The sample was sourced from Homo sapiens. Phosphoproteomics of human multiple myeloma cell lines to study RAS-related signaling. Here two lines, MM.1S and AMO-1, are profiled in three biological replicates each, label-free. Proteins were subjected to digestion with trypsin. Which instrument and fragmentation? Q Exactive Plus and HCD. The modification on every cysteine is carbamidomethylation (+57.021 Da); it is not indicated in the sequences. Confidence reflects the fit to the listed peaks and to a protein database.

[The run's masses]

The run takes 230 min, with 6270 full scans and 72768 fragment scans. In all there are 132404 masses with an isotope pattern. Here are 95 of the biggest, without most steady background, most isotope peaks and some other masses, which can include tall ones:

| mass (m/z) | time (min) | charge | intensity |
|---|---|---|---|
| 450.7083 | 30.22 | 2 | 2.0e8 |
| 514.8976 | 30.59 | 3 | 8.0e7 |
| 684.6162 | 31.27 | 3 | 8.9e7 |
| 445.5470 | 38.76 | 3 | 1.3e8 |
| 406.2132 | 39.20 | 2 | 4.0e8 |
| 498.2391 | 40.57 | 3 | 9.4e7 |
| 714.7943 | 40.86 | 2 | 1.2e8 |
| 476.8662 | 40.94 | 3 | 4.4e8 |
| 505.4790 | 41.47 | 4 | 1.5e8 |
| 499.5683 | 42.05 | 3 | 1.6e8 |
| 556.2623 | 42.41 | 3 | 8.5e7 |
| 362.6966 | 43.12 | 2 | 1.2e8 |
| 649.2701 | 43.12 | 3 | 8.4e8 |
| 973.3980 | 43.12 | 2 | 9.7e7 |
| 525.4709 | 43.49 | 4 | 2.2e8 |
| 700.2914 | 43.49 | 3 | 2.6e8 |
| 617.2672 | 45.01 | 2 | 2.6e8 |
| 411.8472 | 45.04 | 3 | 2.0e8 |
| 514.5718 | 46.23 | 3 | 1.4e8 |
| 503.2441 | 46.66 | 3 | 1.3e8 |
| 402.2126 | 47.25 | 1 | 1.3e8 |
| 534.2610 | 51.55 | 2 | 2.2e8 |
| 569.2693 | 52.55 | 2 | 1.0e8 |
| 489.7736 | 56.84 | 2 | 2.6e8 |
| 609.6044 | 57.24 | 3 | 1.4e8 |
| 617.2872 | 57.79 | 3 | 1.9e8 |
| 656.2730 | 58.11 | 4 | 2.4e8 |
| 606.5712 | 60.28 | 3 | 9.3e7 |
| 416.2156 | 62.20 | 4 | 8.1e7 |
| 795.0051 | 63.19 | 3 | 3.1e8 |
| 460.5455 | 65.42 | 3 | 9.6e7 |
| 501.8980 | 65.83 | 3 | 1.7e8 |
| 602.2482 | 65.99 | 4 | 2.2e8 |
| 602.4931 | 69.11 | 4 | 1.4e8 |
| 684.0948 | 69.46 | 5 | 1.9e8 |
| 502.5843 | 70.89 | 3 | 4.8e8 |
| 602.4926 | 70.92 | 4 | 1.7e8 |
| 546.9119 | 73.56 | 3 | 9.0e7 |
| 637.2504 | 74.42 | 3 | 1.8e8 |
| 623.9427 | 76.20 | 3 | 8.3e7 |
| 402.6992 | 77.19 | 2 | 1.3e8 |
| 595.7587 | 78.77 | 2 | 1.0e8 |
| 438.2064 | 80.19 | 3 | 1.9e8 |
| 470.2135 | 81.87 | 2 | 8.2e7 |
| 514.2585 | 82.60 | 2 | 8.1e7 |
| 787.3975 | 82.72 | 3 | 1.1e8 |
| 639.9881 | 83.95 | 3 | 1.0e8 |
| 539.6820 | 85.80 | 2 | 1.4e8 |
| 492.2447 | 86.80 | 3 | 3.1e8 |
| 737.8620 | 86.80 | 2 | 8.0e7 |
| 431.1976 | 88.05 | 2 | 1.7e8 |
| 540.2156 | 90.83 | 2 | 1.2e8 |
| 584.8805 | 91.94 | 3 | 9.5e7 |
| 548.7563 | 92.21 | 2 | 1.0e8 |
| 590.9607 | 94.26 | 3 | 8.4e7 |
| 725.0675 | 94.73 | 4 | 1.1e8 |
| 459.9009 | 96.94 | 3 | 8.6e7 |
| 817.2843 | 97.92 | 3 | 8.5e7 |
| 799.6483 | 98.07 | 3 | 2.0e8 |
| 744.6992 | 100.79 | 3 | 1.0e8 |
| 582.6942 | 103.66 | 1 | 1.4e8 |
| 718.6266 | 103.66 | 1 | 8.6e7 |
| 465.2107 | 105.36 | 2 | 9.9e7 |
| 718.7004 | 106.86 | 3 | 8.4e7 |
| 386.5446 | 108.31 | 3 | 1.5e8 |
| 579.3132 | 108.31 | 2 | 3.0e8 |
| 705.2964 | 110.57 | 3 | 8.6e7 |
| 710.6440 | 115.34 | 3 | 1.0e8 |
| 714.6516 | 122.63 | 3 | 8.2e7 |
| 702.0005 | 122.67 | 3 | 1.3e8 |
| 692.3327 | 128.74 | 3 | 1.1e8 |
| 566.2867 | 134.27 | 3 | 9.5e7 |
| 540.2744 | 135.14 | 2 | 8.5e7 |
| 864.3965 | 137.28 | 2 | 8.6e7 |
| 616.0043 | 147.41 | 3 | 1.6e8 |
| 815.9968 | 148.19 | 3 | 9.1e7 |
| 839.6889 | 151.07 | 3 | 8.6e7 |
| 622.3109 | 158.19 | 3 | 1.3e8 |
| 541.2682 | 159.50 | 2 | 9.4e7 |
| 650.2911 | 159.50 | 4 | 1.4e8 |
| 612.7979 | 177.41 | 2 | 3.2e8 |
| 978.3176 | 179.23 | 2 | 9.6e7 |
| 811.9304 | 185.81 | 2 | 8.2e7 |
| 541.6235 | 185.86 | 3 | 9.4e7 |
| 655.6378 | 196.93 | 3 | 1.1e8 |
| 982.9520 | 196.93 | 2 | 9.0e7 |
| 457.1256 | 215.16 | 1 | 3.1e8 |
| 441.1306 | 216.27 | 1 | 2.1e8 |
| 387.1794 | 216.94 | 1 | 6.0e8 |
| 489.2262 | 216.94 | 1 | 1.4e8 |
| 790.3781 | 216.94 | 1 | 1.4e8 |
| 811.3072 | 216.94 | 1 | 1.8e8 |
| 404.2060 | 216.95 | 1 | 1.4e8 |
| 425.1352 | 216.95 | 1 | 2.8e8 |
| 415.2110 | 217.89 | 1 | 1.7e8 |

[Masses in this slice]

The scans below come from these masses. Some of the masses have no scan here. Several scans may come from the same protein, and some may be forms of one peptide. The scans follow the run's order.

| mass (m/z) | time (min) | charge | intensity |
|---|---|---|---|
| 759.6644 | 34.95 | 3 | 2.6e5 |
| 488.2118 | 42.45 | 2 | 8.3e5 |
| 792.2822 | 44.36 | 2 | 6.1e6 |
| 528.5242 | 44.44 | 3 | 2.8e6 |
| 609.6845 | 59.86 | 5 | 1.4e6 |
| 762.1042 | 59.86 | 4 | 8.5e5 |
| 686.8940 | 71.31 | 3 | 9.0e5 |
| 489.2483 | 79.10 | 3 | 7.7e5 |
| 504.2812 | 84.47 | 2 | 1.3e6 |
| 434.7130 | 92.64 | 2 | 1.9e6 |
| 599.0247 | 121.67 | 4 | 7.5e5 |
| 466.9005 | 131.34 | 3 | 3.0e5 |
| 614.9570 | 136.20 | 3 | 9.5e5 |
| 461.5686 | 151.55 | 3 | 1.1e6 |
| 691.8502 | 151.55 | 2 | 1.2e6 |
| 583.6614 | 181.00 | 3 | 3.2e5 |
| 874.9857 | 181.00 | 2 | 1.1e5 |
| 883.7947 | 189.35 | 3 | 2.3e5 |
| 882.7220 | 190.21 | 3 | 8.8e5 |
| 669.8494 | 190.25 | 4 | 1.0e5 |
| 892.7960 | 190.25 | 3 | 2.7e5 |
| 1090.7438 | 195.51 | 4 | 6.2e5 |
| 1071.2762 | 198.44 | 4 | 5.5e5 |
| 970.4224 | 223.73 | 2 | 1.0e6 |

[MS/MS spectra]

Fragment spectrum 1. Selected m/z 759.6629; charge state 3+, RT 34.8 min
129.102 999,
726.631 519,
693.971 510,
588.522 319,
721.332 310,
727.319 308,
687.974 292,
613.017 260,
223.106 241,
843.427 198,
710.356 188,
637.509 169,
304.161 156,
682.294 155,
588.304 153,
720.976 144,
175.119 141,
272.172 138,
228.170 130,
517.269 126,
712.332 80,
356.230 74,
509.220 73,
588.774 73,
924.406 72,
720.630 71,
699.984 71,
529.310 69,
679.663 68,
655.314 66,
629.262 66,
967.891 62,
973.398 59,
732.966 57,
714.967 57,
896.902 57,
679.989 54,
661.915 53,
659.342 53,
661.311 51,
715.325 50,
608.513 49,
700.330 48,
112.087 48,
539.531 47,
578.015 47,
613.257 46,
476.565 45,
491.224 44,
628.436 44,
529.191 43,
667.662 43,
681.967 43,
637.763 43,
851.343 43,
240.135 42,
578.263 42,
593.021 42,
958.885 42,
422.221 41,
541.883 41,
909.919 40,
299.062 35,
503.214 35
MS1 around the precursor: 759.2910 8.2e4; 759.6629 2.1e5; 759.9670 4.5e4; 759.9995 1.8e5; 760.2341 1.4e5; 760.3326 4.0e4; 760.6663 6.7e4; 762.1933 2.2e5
Peak identities: 129.102 is y1-H2O | 843.427 is y9 | 588.304 is y6 | 228.170 is b2 | 517.269 is y5 | 712.332 is y14²⁺ | 356.230 is b3 | 659.342 is y7 | 851.343 is y16-H2O²⁺ | 422.221 is y9²⁺
Sequences that fit:
1. VKQDSES[Phospho]PKSTS[Phospho]PSAAGGQQK - very weak
2. VKQDSES[Phospho]PKS[Phospho]TSPSAAGGQQK - very weak
3. VKQDSESPKS[Phospho]TS[Phospho]PSAAGGQQK - very weak
4. VKQDSES[Phospho]PKST[Phospho]SPSAAGGQQK - very weak
Same sequence; the site is what is uncertain.

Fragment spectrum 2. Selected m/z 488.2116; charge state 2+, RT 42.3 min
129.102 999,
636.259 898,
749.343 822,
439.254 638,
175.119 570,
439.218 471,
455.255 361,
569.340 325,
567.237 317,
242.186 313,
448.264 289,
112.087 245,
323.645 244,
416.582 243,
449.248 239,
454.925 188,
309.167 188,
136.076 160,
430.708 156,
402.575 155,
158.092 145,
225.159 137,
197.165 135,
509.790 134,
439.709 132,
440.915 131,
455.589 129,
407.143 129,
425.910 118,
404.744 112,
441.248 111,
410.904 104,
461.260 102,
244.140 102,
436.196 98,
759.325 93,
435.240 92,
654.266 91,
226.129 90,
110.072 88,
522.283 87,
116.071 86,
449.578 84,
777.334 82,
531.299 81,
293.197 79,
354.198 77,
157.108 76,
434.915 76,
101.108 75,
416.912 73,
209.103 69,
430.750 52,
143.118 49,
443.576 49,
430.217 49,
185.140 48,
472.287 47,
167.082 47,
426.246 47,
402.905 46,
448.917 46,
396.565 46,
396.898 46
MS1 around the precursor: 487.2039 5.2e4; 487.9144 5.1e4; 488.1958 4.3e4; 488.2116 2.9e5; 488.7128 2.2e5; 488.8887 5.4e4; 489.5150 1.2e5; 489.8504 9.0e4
Peak identities: 636.259 is y5-H3PO4 | 749.343 is y6-H3PO4 | 175.119 is y1 | 439.218 is precursor-H3PO4²⁺ | 567.237 is y4 | 242.186 is b2 | 112.087 is imm R-NH3 | 158.092 is y1-NH3 | 225.159 is b2-NH3 | 436.196 is y3 | 157.108 is y1-H2O | 101.108 is a1
Sequences that fit:
1. KLS[Phospho]MTCR - very strong

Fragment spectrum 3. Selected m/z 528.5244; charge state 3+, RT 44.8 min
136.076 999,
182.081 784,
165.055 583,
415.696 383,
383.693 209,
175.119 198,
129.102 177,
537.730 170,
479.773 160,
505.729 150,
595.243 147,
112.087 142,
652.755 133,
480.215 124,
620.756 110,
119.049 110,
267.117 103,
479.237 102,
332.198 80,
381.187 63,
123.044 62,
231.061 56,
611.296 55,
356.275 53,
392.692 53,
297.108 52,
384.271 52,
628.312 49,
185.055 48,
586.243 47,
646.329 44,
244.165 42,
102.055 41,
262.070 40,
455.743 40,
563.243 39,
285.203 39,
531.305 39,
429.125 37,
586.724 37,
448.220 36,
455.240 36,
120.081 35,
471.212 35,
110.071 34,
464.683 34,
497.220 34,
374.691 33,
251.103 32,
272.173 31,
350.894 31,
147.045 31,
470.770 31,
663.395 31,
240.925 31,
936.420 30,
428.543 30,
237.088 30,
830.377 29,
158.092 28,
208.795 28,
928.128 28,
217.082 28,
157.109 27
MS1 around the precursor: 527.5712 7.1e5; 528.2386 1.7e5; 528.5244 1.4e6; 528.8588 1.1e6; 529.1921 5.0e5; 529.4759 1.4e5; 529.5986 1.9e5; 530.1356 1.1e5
Peak identities: 136.076 is imm Y | 182.081 is y1 | 415.696 is b7-H3PO4²⁺ | 537.730 is b9-H3PO4²⁺ | 595.243 is b10-H3PO4²⁺ | 112.087 is imm R-NH3 | 652.755 is b11-H3PO4²⁺ | 480.215 is b8-H3PO4²⁺ | 231.061 is DD internal | 356.275 is a3 | 297.108 is y2 | 384.271 is b3 | 646.329 is b5 | 102.055 is imm E | 285.203 is b2 | 531.305 is b4 | 586.724 is b9²⁺ | 464.683 is b7²⁺ | 830.377 is b7-H3PO4
Sequences that fit:
1. RKVM[Oxidation]DS[Phospho]DEDDDY - very strong

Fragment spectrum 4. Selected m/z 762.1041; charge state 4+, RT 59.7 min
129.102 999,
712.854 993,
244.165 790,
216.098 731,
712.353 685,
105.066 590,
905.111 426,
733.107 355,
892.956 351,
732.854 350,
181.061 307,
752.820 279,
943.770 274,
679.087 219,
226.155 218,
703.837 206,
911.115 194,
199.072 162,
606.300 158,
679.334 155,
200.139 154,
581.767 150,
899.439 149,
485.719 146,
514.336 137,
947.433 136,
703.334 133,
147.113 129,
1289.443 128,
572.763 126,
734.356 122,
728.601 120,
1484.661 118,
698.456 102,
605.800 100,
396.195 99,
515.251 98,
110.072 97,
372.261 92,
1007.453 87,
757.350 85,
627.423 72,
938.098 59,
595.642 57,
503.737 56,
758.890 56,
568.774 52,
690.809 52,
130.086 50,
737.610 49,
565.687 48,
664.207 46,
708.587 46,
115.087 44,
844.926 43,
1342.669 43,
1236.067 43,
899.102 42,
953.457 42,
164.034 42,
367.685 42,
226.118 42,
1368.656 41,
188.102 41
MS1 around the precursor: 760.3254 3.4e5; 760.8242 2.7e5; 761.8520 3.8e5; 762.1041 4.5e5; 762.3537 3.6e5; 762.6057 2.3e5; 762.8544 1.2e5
Peak identities: 129.102 is y1-H2O | 244.165 is y2 | 216.098 is b2 | 892.956 is y17²⁺ | 943.770 is y26³⁺ | 226.155 is y2-H2O | 199.072 is b2-NH3 | 581.767 is b11-H3PO4²⁺ | 514.336 is y5 | 147.113 is y1 | 734.356 is PVREHD internal | 698.456 is y7 | 110.072 is imm H | 372.261 is y3 | 757.350 is precursor-H2O⁴⁺ | 627.423 is y6 | 595.642 is y17³⁺ | 503.737 is b9²⁺ | 758.890 is y14²⁺ | 130.086 is y1-NH3 | 188.102 is a2
Sequences that fit:
1. SQPVREHDGSS[Phospho]PGNTGKENCEALAAKPK at M+1 - moderate
2. SQPVREHDGS[Phospho]SPGNTGKENCEALAAKPK at M+1 - very weak
Same sequence; the site is what is uncertain.

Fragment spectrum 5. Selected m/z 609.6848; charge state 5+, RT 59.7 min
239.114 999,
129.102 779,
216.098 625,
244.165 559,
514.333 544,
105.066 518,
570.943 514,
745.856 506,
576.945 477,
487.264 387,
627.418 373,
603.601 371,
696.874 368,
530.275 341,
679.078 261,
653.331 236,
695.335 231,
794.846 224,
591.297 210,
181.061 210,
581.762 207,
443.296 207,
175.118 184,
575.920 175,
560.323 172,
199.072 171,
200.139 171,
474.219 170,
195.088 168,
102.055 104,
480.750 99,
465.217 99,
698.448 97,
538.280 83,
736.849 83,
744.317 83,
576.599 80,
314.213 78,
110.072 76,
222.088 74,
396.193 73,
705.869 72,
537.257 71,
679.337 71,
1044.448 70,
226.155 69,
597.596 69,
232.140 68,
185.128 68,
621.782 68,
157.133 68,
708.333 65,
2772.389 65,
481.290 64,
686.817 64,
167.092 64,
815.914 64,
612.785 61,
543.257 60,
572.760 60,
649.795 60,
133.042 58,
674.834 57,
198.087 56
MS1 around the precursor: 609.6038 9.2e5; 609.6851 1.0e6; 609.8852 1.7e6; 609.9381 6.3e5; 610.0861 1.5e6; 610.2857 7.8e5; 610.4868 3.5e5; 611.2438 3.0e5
Peak identities: 129.102 is y1-H2O | 216.098 is b2 | 244.165 is y2 | 514.333 is y5 | 627.418 is y6 | 581.762 is b11-H3PO4²⁺ | 443.296 is y4 | 199.072 is b2-NH3 | 102.055 is imm E | 314.213 is y6²⁺ | 110.072 is imm H | 226.155 is y2-H2O | 481.290 is QPVR internal | 815.914 is y15²⁺ | 133.042 is imm C(cam) | 198.087 is b2-H2O
Sequences that fit:
1. SQPVREHDGSS[Phospho]PGNTGKENCEALAAKPK - moderate
2. SQPVREHDGS[Phospho]SPGNTGKENCEALAAKPK - very weak
Same sequence; the site is what is uncertain.

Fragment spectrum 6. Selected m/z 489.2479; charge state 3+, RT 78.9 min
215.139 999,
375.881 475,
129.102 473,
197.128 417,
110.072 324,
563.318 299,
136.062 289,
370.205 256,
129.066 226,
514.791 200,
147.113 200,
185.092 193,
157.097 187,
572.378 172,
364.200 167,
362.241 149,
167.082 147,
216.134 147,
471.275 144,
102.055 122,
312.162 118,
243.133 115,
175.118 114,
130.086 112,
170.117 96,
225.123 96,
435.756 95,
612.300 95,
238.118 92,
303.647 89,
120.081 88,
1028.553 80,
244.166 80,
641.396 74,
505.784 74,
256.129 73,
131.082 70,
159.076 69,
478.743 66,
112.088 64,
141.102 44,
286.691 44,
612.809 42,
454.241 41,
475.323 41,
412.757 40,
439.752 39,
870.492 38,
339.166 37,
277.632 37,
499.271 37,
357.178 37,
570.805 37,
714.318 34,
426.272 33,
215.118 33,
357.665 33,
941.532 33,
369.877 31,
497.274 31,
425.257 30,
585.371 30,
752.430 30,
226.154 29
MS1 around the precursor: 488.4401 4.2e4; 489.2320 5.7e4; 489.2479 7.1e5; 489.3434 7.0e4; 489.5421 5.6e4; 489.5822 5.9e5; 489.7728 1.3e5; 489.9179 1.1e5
Peak identities: 215.139 is a2 | 129.102 is y1-H2O | 563.318 is y11-H3PO4²⁺ | 514.791 is y10-H3PO4²⁺ | 147.113 is y1 | 572.378 is y5 | 362.241 is y3 | 471.275 is y9-H3PO4²⁺ | 102.055 is a1 | 243.133 is b2 | 130.086 is y1-NH3 | 225.123 is b2-H2O | 435.756 is y8-H3PO4²⁺ | 612.300 is y11²⁺ | 238.118 is PSA-H2O internal | 641.396 is y6-H3PO4 | 256.129 is PSA internal | 286.691 is y5²⁺ | 475.323 is y4 | 357.178 is PSAT internal | 426.272 is PISK internal | 941.532 is y9-H3PO4
Sequences that fit:
1. EIPSATQS[Phospho]PISKK - moderate
2. EIPSAT[Phospho]QSPISKK - very weak
Same sequence; the site is what is uncertain.

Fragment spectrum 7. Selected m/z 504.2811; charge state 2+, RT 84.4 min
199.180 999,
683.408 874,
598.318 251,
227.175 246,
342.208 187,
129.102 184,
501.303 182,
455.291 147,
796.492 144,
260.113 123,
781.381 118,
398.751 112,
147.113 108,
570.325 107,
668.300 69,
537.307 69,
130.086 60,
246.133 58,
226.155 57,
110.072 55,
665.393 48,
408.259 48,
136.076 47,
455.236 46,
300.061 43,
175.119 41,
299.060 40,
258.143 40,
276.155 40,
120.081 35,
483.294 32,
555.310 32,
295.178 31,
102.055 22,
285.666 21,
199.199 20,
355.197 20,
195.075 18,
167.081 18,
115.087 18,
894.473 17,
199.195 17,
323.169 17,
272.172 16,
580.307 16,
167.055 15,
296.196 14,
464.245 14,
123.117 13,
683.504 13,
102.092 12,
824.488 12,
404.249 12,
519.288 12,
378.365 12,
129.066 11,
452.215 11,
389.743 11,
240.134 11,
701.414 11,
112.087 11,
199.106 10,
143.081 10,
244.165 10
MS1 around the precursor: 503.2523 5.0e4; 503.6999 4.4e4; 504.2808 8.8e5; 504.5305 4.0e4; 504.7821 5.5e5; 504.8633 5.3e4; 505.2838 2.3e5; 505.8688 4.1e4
Peak identities: 199.180 is a2 | 683.408 is y6-H3PO4 | 227.175 is b2 | 342.208 is y6-H3PO4²⁺ | 129.102 is y1-H2O | 501.303 is y4 | 455.291 is precursor-H3PO4²⁺ | 796.492 is y7-H3PO4 | 781.381 is y6 | 398.751 is y7-H3PO4²⁺ | 147.113 is y1 | 570.325 is y5-H3PO4 | 668.300 is y5 | 130.086 is y1-NH3 | 226.155 is PK internal | 258.143 is y2-H2O | 276.155 is y2 | 483.294 is y4-H2O | 102.055 is imm E | 285.666 is y5-H3PO4²⁺ | 355.197 is PKE internal | 894.473 is y7 | 404.249 is y3
Sequences that fit:
1. LILS[Phospho]PKEK - very strong

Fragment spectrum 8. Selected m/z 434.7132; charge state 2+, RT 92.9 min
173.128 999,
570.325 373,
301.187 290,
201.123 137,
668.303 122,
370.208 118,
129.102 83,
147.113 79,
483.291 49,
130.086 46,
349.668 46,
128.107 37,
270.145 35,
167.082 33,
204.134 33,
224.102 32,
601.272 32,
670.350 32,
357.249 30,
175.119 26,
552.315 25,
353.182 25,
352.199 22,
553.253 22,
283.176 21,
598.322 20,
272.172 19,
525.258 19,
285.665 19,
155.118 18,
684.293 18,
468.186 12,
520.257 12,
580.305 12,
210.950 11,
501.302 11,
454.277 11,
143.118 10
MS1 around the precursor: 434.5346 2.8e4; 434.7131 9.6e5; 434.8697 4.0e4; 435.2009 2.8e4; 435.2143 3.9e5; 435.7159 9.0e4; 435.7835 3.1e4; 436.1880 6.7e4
Peak identities: 173.128 is a2 | 570.325 is y6-H3PO4 | 301.187 is y3 | 201.123 is b2 | 668.303 is y6 | 370.208 is y4-H3PO4 | 129.102 is y1-H2O | 147.113 is y1 | 483.291 is y5-H3PO4 | 130.086 is y1-NH3 | 270.145 is b3-H2O | 204.134 is y2 | 283.176 is y3-H2O | 285.665 is y6-H3PO4²⁺ | 468.186 is y4
Sequences that fit:
1. SLSLS[Phospho]PGK - strong

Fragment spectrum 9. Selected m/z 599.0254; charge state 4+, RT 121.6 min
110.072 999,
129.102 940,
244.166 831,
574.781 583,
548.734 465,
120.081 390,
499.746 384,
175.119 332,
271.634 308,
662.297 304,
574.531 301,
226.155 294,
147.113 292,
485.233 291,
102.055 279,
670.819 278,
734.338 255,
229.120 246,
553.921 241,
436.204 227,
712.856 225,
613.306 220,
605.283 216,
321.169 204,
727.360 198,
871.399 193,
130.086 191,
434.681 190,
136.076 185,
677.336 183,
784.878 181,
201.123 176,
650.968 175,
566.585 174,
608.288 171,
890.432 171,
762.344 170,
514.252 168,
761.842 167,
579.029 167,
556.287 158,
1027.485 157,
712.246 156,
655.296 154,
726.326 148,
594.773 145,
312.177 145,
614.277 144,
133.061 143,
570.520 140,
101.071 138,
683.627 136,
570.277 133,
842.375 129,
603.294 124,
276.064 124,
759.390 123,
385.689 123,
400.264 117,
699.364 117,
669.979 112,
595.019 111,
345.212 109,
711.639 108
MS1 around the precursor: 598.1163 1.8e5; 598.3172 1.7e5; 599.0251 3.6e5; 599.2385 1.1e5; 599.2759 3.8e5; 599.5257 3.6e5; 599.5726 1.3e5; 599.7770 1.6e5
Peak identities: 110.072 is imm H | 129.102 is y1-H2O | 244.166 is y2 | 574.781 is precursor-H3PO4⁴⁺ isotope | 548.734 is b8²⁺ | 499.746 is b8-H3PO4²⁺ | 271.634 is b4-H3PO4²⁺ | 662.297 is b10²⁺ | 574.531 is precursor-H3PO4⁴⁺ | 226.155 is y2-H2O | 147.113 is y1 | 102.055 is imm E | 734.338 is y6 | 229.120 is y4-NH3²⁺ | 553.921 is b13³⁺ | 436.204 is y7²⁺ | 712.856 is b12-H3PO4²⁺ | 613.306 is b10-H3PO4²⁺ | 321.169 is b5-H3PO4²⁺ | 871.399 is y7 | 130.086 is y1-NH3 | 434.681 is b6²⁺ | 677.336 is b11-H3PO4²⁺ | 762.344 is b12²⁺ isotope | 761.842 is b12²⁺ | 556.287 is b9-H3PO4²⁺ | 726.326 is b11²⁺ | 594.773 is precursor-NH3⁴⁺ | 101.071 is imm Q | 683.627 is b16³⁺ | 603.294 is y5 | 385.689 is b6-H3PO4²⁺ | 595.019 is precursor-NH3⁴⁺ isotope | 345.212 is y3
Sequences that fit:
1. RCRS[Phospho]VELDLNQAHMEETPK - very strong

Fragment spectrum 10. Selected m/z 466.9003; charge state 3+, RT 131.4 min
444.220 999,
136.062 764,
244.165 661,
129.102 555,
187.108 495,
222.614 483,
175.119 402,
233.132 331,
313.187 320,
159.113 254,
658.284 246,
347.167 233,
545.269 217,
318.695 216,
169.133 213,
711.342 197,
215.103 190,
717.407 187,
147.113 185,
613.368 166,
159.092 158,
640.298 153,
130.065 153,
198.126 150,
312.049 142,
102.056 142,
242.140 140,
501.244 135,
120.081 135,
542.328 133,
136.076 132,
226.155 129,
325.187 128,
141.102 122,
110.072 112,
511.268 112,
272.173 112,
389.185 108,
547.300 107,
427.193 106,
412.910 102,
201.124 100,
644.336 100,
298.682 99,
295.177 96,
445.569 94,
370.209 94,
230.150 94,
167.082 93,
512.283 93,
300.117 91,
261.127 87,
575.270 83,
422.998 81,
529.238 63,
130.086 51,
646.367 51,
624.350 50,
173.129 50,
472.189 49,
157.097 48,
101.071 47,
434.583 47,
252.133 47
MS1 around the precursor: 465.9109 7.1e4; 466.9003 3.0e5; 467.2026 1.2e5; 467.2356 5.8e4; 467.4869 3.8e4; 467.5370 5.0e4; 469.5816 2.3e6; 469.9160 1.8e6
Peak identities: 244.165 is y2 | 129.102 is y1-H2O | 233.132 is a2 | 313.187 is y3-H3PO4 | 347.167 is y6-H2O²⁺ | 711.342 is y6 | 147.113 is y1 | 613.368 is y6-H3PO4 | 159.092 is imm W | 542.328 is y5-H3PO4 | 226.155 is y2-H2O | 325.187 is b3-CH4SO | 511.268 is b4-CH4SO | 389.185 is b3 | 445.569 is precursor-CH4SO³⁺ | 261.127 is b2 | 575.270 is b4 | 130.086 is y1-NH3 | 624.350 is b5-CH4SO | 157.097 is y3-H3PO4²⁺ | 101.071 is imm Q
Sequences that fit:
1. M[Oxidation]LQWLATKS[Phospho]PK - strong

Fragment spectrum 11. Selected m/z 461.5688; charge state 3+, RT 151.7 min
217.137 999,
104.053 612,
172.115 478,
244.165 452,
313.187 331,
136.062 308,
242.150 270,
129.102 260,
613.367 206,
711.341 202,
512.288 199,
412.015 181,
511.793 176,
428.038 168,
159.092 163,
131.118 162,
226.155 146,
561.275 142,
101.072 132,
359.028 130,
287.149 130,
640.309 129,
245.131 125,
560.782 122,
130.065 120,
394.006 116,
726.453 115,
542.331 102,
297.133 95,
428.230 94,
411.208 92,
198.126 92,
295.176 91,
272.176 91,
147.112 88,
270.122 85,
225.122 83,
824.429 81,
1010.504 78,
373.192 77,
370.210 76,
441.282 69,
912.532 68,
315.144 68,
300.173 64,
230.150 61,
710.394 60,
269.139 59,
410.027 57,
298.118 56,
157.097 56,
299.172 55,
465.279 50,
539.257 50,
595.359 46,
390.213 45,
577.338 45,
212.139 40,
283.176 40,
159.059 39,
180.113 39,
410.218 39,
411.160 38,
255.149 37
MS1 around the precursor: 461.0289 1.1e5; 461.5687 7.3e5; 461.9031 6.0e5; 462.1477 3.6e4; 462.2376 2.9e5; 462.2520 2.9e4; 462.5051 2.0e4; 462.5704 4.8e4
Relative to scan 10, the neutral mass is about 15.99 Da lighter. Shared peaks include that scan's y1, y2 and y6. Shifted by that mass: that scan's b2 to 245.131, b3 to 373.192.
Peak identities: 217.137 is a2 | 104.053 is imm M | 244.165 is y2 | 313.187 is y3-H3PO4 | 242.150 is LQ internal | 129.102 is y1-H2O | 613.367 is y6-H3PO4 | 711.341 is y6 | 159.092 is imm W | 226.155 is y2-H2O | 101.072 is imm Q | 287.149 is QW-CO internal | 640.309 is y5 | 245.131 is b2 | 560.782 is y9-H2O²⁺ | 726.453 is y7-H3PO4 | 542.331 is y5-H3PO4 | 428.230 is LQW internal | 272.176 is WL-CO internal | 147.112 is y1 | 824.429 is y7 | 1010.504 is y8 | 373.192 is b3 | 441.282 is y4-H3PO4 | 912.532 is y8-H3PO4 | 315.144 is QW internal | 300.173 is WL internal | 230.150 is TK internal | 157.097 is y3-H3PO4²⁺ | 539.257 is y4 | 577.338 is y10-H3PO4²⁺ | 212.139 is TK-H2O internal | 411.160 is y3
Sequences that fit:
1. MLQWLATKS[Phospho]PK - very strong

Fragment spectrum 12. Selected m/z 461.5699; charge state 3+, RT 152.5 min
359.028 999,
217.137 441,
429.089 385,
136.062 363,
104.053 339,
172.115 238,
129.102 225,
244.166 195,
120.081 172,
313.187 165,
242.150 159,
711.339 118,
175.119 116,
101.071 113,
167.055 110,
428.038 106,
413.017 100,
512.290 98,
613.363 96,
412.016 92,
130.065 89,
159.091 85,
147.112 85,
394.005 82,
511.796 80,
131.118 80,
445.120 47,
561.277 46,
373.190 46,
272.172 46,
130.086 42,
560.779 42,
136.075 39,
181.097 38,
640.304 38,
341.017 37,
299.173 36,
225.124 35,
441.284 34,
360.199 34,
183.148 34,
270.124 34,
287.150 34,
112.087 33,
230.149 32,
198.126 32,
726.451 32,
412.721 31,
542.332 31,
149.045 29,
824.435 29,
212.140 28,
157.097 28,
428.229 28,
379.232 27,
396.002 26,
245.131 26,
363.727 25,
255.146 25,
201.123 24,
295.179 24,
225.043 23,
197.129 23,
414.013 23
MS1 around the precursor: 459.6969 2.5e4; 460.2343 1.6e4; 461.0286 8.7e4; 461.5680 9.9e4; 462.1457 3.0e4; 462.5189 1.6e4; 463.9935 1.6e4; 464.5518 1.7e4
Same precursor as scan 11. Recurring here: scan 11's b2, b3, y1, y2, y5, y6 and y7.
Peak identities: 217.137 is a2 | 104.053 is imm M | 129.102 is y1-H2O | 244.166 is y2 | 313.187 is y3-H3PO4 | 711.339 is y6 | 101.071 is imm Q | 613.363 is y6-H3PO4 | 159.091 is imm W | 147.112 is y1 | 561.277 is y9-NH3²⁺ | 373.190 is b3 | 130.086 is y1-NH3 | 560.779 is y9-H2O²⁺ | 640.304 is y5 | 441.284 is y4-H3PO4 | 726.451 is y7-H3PO4 | 412.721 is y7²⁺ | 542.332 is y5-H3PO4 | 824.435 is y7 | 157.097 is y3-H3PO4²⁺ | 428.229 is LQW internal | 245.131 is b2 | 363.727 is y7-H3PO4²⁺
Sequences that fit:
1. MLQWLATKS[Phospho]PK - strong

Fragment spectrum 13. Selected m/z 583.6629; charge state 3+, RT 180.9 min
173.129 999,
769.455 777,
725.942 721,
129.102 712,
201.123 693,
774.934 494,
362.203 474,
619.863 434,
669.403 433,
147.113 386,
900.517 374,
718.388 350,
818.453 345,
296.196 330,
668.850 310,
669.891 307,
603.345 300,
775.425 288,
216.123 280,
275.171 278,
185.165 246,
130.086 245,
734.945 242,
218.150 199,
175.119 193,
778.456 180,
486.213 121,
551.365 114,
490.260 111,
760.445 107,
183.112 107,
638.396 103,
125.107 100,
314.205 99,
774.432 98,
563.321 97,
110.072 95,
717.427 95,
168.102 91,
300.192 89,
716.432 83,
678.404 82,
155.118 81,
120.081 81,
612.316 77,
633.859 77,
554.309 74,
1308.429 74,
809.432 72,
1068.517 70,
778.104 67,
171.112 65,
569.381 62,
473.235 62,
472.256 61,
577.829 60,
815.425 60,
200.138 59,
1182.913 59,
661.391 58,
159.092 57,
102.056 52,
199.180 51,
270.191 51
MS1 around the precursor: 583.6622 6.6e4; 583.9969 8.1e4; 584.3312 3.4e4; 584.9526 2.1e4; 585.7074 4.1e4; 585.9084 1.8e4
Peak identities: 173.129 is a2 | 769.455 is y15-H3PO4²⁺ | 725.942 is y14-H3PO4²⁺ | 129.102 is y1-H2O | 201.123 is b2 | 774.934 is y14²⁺ | 362.203 is y4 | 619.863 is y12-H3PO4²⁺ | 669.403 is y13-H3PO4²⁺ | 147.113 is y1 | 900.517 is y9 | 718.388 is y13²⁺ | 818.453 is y15²⁺ | 296.196 is b3-H2O | 668.850 is y12²⁺ | 603.345 is y6 | 275.171 is y3 | 130.086 is y1-NH3 | 218.150 is y2 | 490.260 is y5 | 183.112 is b2-H2O | 314.205 is b3 | 563.321 is y11-H3PO4²⁺ | 717.427 is b14-H3PO4²⁺ | 300.192 is SLV internal | 716.432 is y7 | 612.316 is y11²⁺ | 809.432 is y15-H2O²⁺ | 473.235 is y5-NH3 | 472.256 is y5-H2O | 200.138 is y2-H2O | 270.191 is IR internal
Sequences that fit:
1. LSLVIRS[Phospho]PSLLQSGAK - strong

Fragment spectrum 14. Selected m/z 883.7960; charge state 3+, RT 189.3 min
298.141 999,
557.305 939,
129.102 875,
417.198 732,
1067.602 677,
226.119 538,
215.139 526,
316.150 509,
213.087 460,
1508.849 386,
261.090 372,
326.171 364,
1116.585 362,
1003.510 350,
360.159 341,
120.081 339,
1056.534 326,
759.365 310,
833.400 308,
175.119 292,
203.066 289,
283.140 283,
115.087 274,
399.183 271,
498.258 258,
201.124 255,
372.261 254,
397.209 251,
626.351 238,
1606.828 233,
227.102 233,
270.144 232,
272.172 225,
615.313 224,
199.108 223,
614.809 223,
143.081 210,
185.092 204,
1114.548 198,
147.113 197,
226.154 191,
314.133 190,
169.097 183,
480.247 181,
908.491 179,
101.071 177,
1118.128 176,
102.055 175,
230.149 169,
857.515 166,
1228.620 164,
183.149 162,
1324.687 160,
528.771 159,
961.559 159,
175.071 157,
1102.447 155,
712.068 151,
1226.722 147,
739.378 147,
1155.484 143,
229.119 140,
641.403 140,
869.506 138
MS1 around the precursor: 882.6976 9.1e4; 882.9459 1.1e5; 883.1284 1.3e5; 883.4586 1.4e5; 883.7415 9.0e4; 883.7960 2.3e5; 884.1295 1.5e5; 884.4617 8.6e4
Peak identities: 298.141 is b3-H2O | 129.102 is y1-H2O | 417.198 is b4 | 1067.602 is y20-H3PO4²⁺ | 316.150 is b3 | 1508.849 is y14-H3PO4 | 326.171 is PDI internal | 1116.585 is y20²⁺ | 120.081 is imm F | 203.066 is b2 | 283.140 is PGQ internal | 399.183 is b4-H2O | 498.258 is PDIAT internal | 372.261 is y3 | 397.209 is PDIA internal | 626.351 is PDIATK internal | 1606.828 is y14 | 1114.548 is y9 | 147.113 is y1 | 314.133 is TPD internal | 101.071 is imm Q | 1118.128 is y21-H3PO4²⁺ | 1324.687 is b13 | 961.559 is y18-H3PO4²⁺ | 175.071 is a2 | 1226.722 is y11-H3PO4 | 739.378 is y6 | 641.403 is y6-H3PO4 | 869.506 is y8-H3PO4
Sequences that fit:
1. DSITPDIATKPGQPLFLDSIS[Phospho]PKK at M+1 - moderate
2. DSITPDIATKPGQPLFLDS[Phospho]ISPKK at M+1 - very weak
Same sequence; the site is what is uncertain.

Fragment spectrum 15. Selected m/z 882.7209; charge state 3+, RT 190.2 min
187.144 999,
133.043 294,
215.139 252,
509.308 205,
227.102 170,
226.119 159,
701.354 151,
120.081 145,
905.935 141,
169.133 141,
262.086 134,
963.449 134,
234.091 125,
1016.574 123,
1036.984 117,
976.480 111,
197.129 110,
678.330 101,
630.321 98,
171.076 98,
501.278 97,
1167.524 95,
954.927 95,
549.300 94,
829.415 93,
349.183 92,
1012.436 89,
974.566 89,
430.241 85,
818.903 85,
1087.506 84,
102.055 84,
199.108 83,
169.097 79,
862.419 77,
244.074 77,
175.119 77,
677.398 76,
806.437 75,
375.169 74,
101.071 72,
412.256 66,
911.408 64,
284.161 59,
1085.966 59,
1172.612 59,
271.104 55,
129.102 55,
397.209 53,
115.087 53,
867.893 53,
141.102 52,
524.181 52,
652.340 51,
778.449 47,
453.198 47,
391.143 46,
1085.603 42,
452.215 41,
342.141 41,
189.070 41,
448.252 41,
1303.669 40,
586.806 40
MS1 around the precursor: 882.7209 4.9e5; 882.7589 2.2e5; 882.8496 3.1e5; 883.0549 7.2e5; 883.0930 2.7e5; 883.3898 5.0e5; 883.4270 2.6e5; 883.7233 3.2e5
Peak identities: 187.144 is a2 | 133.043 is imm C(cam) | 215.139 is b2 | 120.081 is imm F | 905.935 is y17-H3PO4²⁺ | 262.086 is CT internal | 963.449 is y18-H3PO4²⁺ | 234.091 is CT-CO internal | 1016.574 is y9 | 1036.984 is y19-H3PO4²⁺ | 197.129 is b2-H2O | 1167.524 is y21-H3PO4²⁺ | 954.927 is y17²⁺ | 549.300 is y5 | 349.183 is y3 | 1012.436 is y18²⁺ | 430.241 is y4-H2O | 818.903 is y15-H3PO4²⁺ | 1087.506 is y20-H3PO4²⁺ | 102.055 is imm E | 862.419 is y16-H3PO4²⁺ | 244.074 is CT-H2O internal | 175.119 is y1 | 806.437 is y7 | 375.169 is b3 | 911.408 is y16²⁺ | 1085.966 is y19²⁺ | 867.893 is y15²⁺ | 524.181 is CTFD internal | 652.340 is y12-H3PO4²⁺ | 1085.603 is y10-H3PO4 | 448.252 is y4 | 1303.669 is y12-H3PO4
Sequences that fit:
1. TICTFDSSGFESMS[Phospho]PIKETVSSR - strong

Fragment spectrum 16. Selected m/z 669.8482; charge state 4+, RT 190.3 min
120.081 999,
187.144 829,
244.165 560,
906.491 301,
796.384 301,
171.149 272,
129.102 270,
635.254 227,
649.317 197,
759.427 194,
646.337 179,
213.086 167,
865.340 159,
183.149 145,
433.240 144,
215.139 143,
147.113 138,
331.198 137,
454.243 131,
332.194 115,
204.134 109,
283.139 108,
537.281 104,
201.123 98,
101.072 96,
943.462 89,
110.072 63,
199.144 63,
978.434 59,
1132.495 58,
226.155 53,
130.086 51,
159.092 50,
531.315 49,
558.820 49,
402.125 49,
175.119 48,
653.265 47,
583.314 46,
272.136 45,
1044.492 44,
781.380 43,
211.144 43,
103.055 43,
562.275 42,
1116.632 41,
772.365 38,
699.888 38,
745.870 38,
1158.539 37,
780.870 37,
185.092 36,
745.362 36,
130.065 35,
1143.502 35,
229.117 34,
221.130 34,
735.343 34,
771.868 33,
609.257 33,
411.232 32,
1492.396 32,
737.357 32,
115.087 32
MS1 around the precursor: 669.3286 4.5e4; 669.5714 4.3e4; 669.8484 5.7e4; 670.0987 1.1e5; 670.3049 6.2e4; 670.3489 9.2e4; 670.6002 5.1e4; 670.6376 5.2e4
Peak identities: 120.081 is imm F | 187.144 is IT-CO internal | 244.165 is y2 | 906.491 is y8 | 129.102 is y1-H2O | 635.254 is b5-H2O | 759.427 is y7 | 646.337 is y6 | 213.086 is PD internal | 865.340 is b7 | 183.149 is PL-CO internal | 215.139 is IT internal | 147.113 is y1 | 331.198 is y3 | 454.243 is b4-H3PO4 | 283.139 is PGQ internal | 201.123 is SI internal | 101.072 is imm Q | 978.434 is b8 | 1132.495 is b10-H2O | 226.155 is y2-H2O | 130.086 is y1-NH3 | 531.315 is y5 | 558.820 is y10²⁺ | 653.265 is b5 | 272.136 is b2 | 211.144 is PL internal | 1116.632 is y10 | 772.365 is b14-NH3²⁺ | 699.888 is y13²⁺ | 780.870 is b14²⁺ | 185.092 is SP internal | 229.117 is DI internal | 771.868 is b14-H2O²⁺ | 411.232 is KPGQ internal
Sequences that fit:
1. RDS[Phospho]ITPDIATKPGQPLFLDSISPK - strong

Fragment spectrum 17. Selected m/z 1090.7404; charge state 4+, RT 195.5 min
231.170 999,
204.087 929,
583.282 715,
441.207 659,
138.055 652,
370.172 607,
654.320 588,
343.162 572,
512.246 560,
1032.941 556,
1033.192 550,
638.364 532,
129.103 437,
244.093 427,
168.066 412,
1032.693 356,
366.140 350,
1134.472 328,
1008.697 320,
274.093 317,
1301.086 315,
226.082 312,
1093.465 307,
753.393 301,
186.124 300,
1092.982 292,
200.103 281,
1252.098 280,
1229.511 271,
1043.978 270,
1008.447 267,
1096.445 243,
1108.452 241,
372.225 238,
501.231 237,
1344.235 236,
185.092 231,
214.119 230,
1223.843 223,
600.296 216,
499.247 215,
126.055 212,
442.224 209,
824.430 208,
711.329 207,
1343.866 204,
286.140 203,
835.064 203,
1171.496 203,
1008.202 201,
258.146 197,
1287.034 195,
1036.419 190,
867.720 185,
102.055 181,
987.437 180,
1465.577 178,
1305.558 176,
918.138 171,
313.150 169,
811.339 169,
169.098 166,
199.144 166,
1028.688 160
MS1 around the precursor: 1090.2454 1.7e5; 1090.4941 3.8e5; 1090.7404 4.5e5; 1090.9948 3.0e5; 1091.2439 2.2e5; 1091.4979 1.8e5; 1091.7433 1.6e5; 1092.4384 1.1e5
Peak identities: 231.170 is y2 | 1229.511 is b21²⁺ | 1043.978 is b18-H3PO4²⁺ | 1096.445 is b28³⁺ | 1108.452 is b10-H3PO4 | 286.140 is b3 | 258.146 is a3 | 1287.034 is b22²⁺ | 1036.419 is b17²⁺ | 102.055 is imm E | 987.437 is b17-H3PO4²⁺ | 1465.577 is b25²⁺ | 1305.558 is b34³⁺ | 811.339 is b7
Sequences that fit:
1. IGDVCHENS[Phospho]NPLENQHFIGSEDNDQKDNIQTGVENVVL at M+2 - moderate
2. IGDVCHENS[Phospho]NPLENQHFIGSEDNDQKDN[Deamidated]IQTGVENVVL at M+1 - very weak
3. IGDVCHENS[Phospho]NPLENQHFIGSEDNDQKDNIQTGVEN[Deamidated]VVL at M+1 - very weak
4. IGDVCHENS[Phospho]NPLENQHFIGSEDN[Deamidated]DQKDNIQTGVENVVL at M+1 - very weak
Deamidation and a 13C precursor both add about 1 Da.

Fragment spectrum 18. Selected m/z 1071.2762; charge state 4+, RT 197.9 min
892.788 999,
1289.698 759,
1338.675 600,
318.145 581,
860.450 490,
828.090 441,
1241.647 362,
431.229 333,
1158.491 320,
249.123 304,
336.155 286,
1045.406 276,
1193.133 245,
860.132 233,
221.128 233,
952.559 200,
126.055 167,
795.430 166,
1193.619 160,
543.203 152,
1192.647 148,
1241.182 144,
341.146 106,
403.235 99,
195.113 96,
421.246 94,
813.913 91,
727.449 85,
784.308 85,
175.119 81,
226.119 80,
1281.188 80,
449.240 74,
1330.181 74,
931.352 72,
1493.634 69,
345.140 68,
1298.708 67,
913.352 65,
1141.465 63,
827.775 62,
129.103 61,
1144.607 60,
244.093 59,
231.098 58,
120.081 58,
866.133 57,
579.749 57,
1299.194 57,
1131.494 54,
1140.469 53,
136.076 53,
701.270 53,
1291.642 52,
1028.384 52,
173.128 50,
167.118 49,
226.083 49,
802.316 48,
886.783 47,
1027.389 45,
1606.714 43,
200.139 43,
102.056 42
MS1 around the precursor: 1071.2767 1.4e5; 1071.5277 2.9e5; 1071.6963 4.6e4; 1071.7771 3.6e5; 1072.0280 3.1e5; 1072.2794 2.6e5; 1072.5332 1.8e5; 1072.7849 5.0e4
Peak identities: 892.788 is y24³⁺ | 1289.698 is y24-H3PO4²⁺ | 1338.675 is y24²⁺ | 318.145 is b3-H2O | 860.450 is y23³⁺ | 828.090 is y22³⁺ | 1241.647 is y22²⁺ | 431.229 is b4-H2O | 249.123 is b2 | 336.155 is b3 | 221.128 is a2 | 952.559 is y9 | 543.203 is PQDSD internal | 1192.647 is y22-H3PO4²⁺ | 1241.182 is y23-H3PO4²⁺ | 341.146 is PQD internal | 195.113 is PP internal | 421.246 is a4 | 727.449 is y7 | 175.119 is y1 | 226.119 is PQ internal | 449.240 is b4 | 1330.181 is y24-NH3²⁺ | 1493.634 is b14 | 345.140 is TEN internal | 244.093 is QD internal | 231.098 is TE internal | 120.081 is imm F | 1131.494 is b11-H2O | 167.118 is PP-CO internal | 1606.714 is b15 | 102.056 is imm E
Sequences that fit:
1. TFSIPQDSDSATENIPPPPVSNLEVNQERS[Phospho]PQPAAVLTR - weak
2. TFSIPQDSDSATENIPPPPVS[Phospho]NLEVNQERSPQPAAVLTR - weak
Same sequence; the site is what is uncertain.

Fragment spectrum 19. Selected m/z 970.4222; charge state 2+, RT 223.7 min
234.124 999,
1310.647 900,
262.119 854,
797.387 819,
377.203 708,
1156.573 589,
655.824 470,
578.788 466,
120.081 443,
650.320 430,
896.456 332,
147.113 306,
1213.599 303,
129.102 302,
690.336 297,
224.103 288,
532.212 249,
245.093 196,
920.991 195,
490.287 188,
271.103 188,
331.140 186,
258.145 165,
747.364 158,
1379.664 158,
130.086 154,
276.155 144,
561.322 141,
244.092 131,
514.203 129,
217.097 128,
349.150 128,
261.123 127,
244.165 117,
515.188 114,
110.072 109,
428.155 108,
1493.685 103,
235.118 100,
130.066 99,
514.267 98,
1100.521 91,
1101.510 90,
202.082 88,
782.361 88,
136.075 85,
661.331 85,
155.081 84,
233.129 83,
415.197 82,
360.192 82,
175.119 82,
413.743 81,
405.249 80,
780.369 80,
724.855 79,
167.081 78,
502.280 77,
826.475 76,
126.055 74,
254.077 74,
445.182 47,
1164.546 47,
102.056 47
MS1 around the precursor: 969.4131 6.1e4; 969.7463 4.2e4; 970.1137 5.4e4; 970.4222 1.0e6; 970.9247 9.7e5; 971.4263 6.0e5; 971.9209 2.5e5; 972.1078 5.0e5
Peak identities: 234.124 is a2 | 1310.647 is y11 | 262.119 is b2 | 797.387 is y6 | 377.203 is y3 | 1156.573 is y9 | 655.824 is y11²⁺ | 578.788 is y9²⁺ | 120.081 is imm F | 650.320 is y5 | 896.456 is y7 | 147.113 is y1 | 1213.599 is y10 | 129.102 is y1-H2O | 690.336 is y12-H3PO4²⁺ | 532.212 is b5-H3PO4 | 245.093 is b2-NH3 | 490.287 is y4 | 331.140 is b3-H2O | 258.145 is y2-H2O | 747.364 is y13-H3PO4²⁺ | 1379.664 is y12-H3PO4 | 130.086 is y1-NH3 | 276.155 is y2 | 349.150 is b3 | 261.123 is PY internal | 514.267 is PGPYV internal | 202.082 is SN internal | 136.075 is imm Y | 661.331 is PGPYVF internal | 155.081 is PG internal | 233.129 is PY-CO internal | 415.197 is PGPY internal | 360.192 is PYV internal | 445.182 is b4-H2O | 102.056 is imm E
Sequences that fit:
1. NFSNS[Phospho]PGPYVFCITEK - very strong

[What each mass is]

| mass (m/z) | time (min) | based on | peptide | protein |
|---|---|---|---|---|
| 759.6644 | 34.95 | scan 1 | VKQDSES[Phospho]PKSTS[Phospho]PSAAGGQQK (only a guess) | ZNF800, if the peptide is right |
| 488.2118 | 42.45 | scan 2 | KLS[Phospho]MTCR | PDCL |
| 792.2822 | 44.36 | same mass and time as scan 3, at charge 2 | RKVM[Oxidation]DS[Phospho]DEDDDY | PDCD5 |
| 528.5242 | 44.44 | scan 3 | RKVM[Oxidation]DS[Phospho]DEDDDY | PDCD5 |
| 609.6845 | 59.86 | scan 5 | SQPVREHDGSS[Phospho]PGNTGKENCEALAAKPK (site uncertain) | ZBTB38 |
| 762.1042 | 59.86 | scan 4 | SQPVREHDGSS[Phospho]PGNTGKENCEALAAKPK at M+1 (site uncertain) | ZBTB38 |
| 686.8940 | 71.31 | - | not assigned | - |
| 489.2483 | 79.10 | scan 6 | EIPSATQS[Phospho]PISKK (site uncertain) | MYBBP1A |
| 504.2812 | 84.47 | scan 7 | LILS[Phospho]PKEK | HMGXB4 |
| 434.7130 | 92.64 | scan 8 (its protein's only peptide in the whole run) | SLSLS[Phospho]PGK | Immunoglobulin gamma-1 heavy chain (P0DOX5) (rests on one peptide) |
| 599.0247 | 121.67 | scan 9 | RCRS[Phospho]VELDLNQAHMEETPK | MELK |
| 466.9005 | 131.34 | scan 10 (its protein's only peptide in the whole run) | M[Oxidation]LQWLATKS[Phospho]PK | HMCES (rests on one peptide) |
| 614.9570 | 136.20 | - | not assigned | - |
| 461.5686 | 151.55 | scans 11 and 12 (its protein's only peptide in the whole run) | MLQWLATKS[Phospho]PK | HMCES (rests on one peptide) |
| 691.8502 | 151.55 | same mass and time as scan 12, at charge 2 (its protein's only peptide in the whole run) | MLQWLATKS[Phospho]PK | HMCES (rests on one peptide) |
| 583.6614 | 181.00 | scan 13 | LSLVIRS[Phospho]PSLLQSGAK | MYBBP1A |
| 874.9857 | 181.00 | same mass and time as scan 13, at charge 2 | LSLVIRS[Phospho]PSLLQSGAK | MYBBP1A |
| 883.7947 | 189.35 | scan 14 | DSITPDIATKPGQPLFLDSIS[Phospho]PKK at M+1 (site uncertain) | ZNF800 |
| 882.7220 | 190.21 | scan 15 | TICTFDSSGFESMS[Phospho]PIKETVSSR | CDCA2 |
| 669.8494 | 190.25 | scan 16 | RDS[Phospho]ITPDIATKPGQPLFLDSISPK | ZNF800 |
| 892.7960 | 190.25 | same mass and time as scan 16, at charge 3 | RDS[Phospho]ITPDIATKPGQPLFLDSISPK | ZNF800 |
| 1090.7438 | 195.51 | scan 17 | IGDVCHENS[Phospho]NPLENQHFIGSEDNDQKDNIQTGVENVVL at M+2 (uncertain) | ZBTB38 |
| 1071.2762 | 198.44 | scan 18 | TFSIPQDSDSATENIPPPPVSNLEVNQERS[Phospho]PQPAAVLTR (site uncertain) | ZBTB38 |
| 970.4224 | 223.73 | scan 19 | NFSNS[Phospho]PGPYVFCITEK | ZBTB38 |

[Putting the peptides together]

- Scans 4, 5, 17, 18 and 19: 4 peptides of Zinc finger and BTB domain-containing protein 38 (ZBTB38, Q8NAP3). These scans cover residues 126-141, 234-261, 268-306 and 1158-1195 of its 1195 residues.
- Scans 6 and 13: 2 peptides of Myb-binding protein 1A (MYBBP1A, Q9BQG0). These scans cover residues 1156-1168 and 1302-1317 of its 1328 residues.
- Scans 14 and 16: 2 peptides of Zinc finger protein 800 (ZNF800, Q2TB10). These scans cover residues 315-339 of its 664 residues. Scan 1 may belong here too.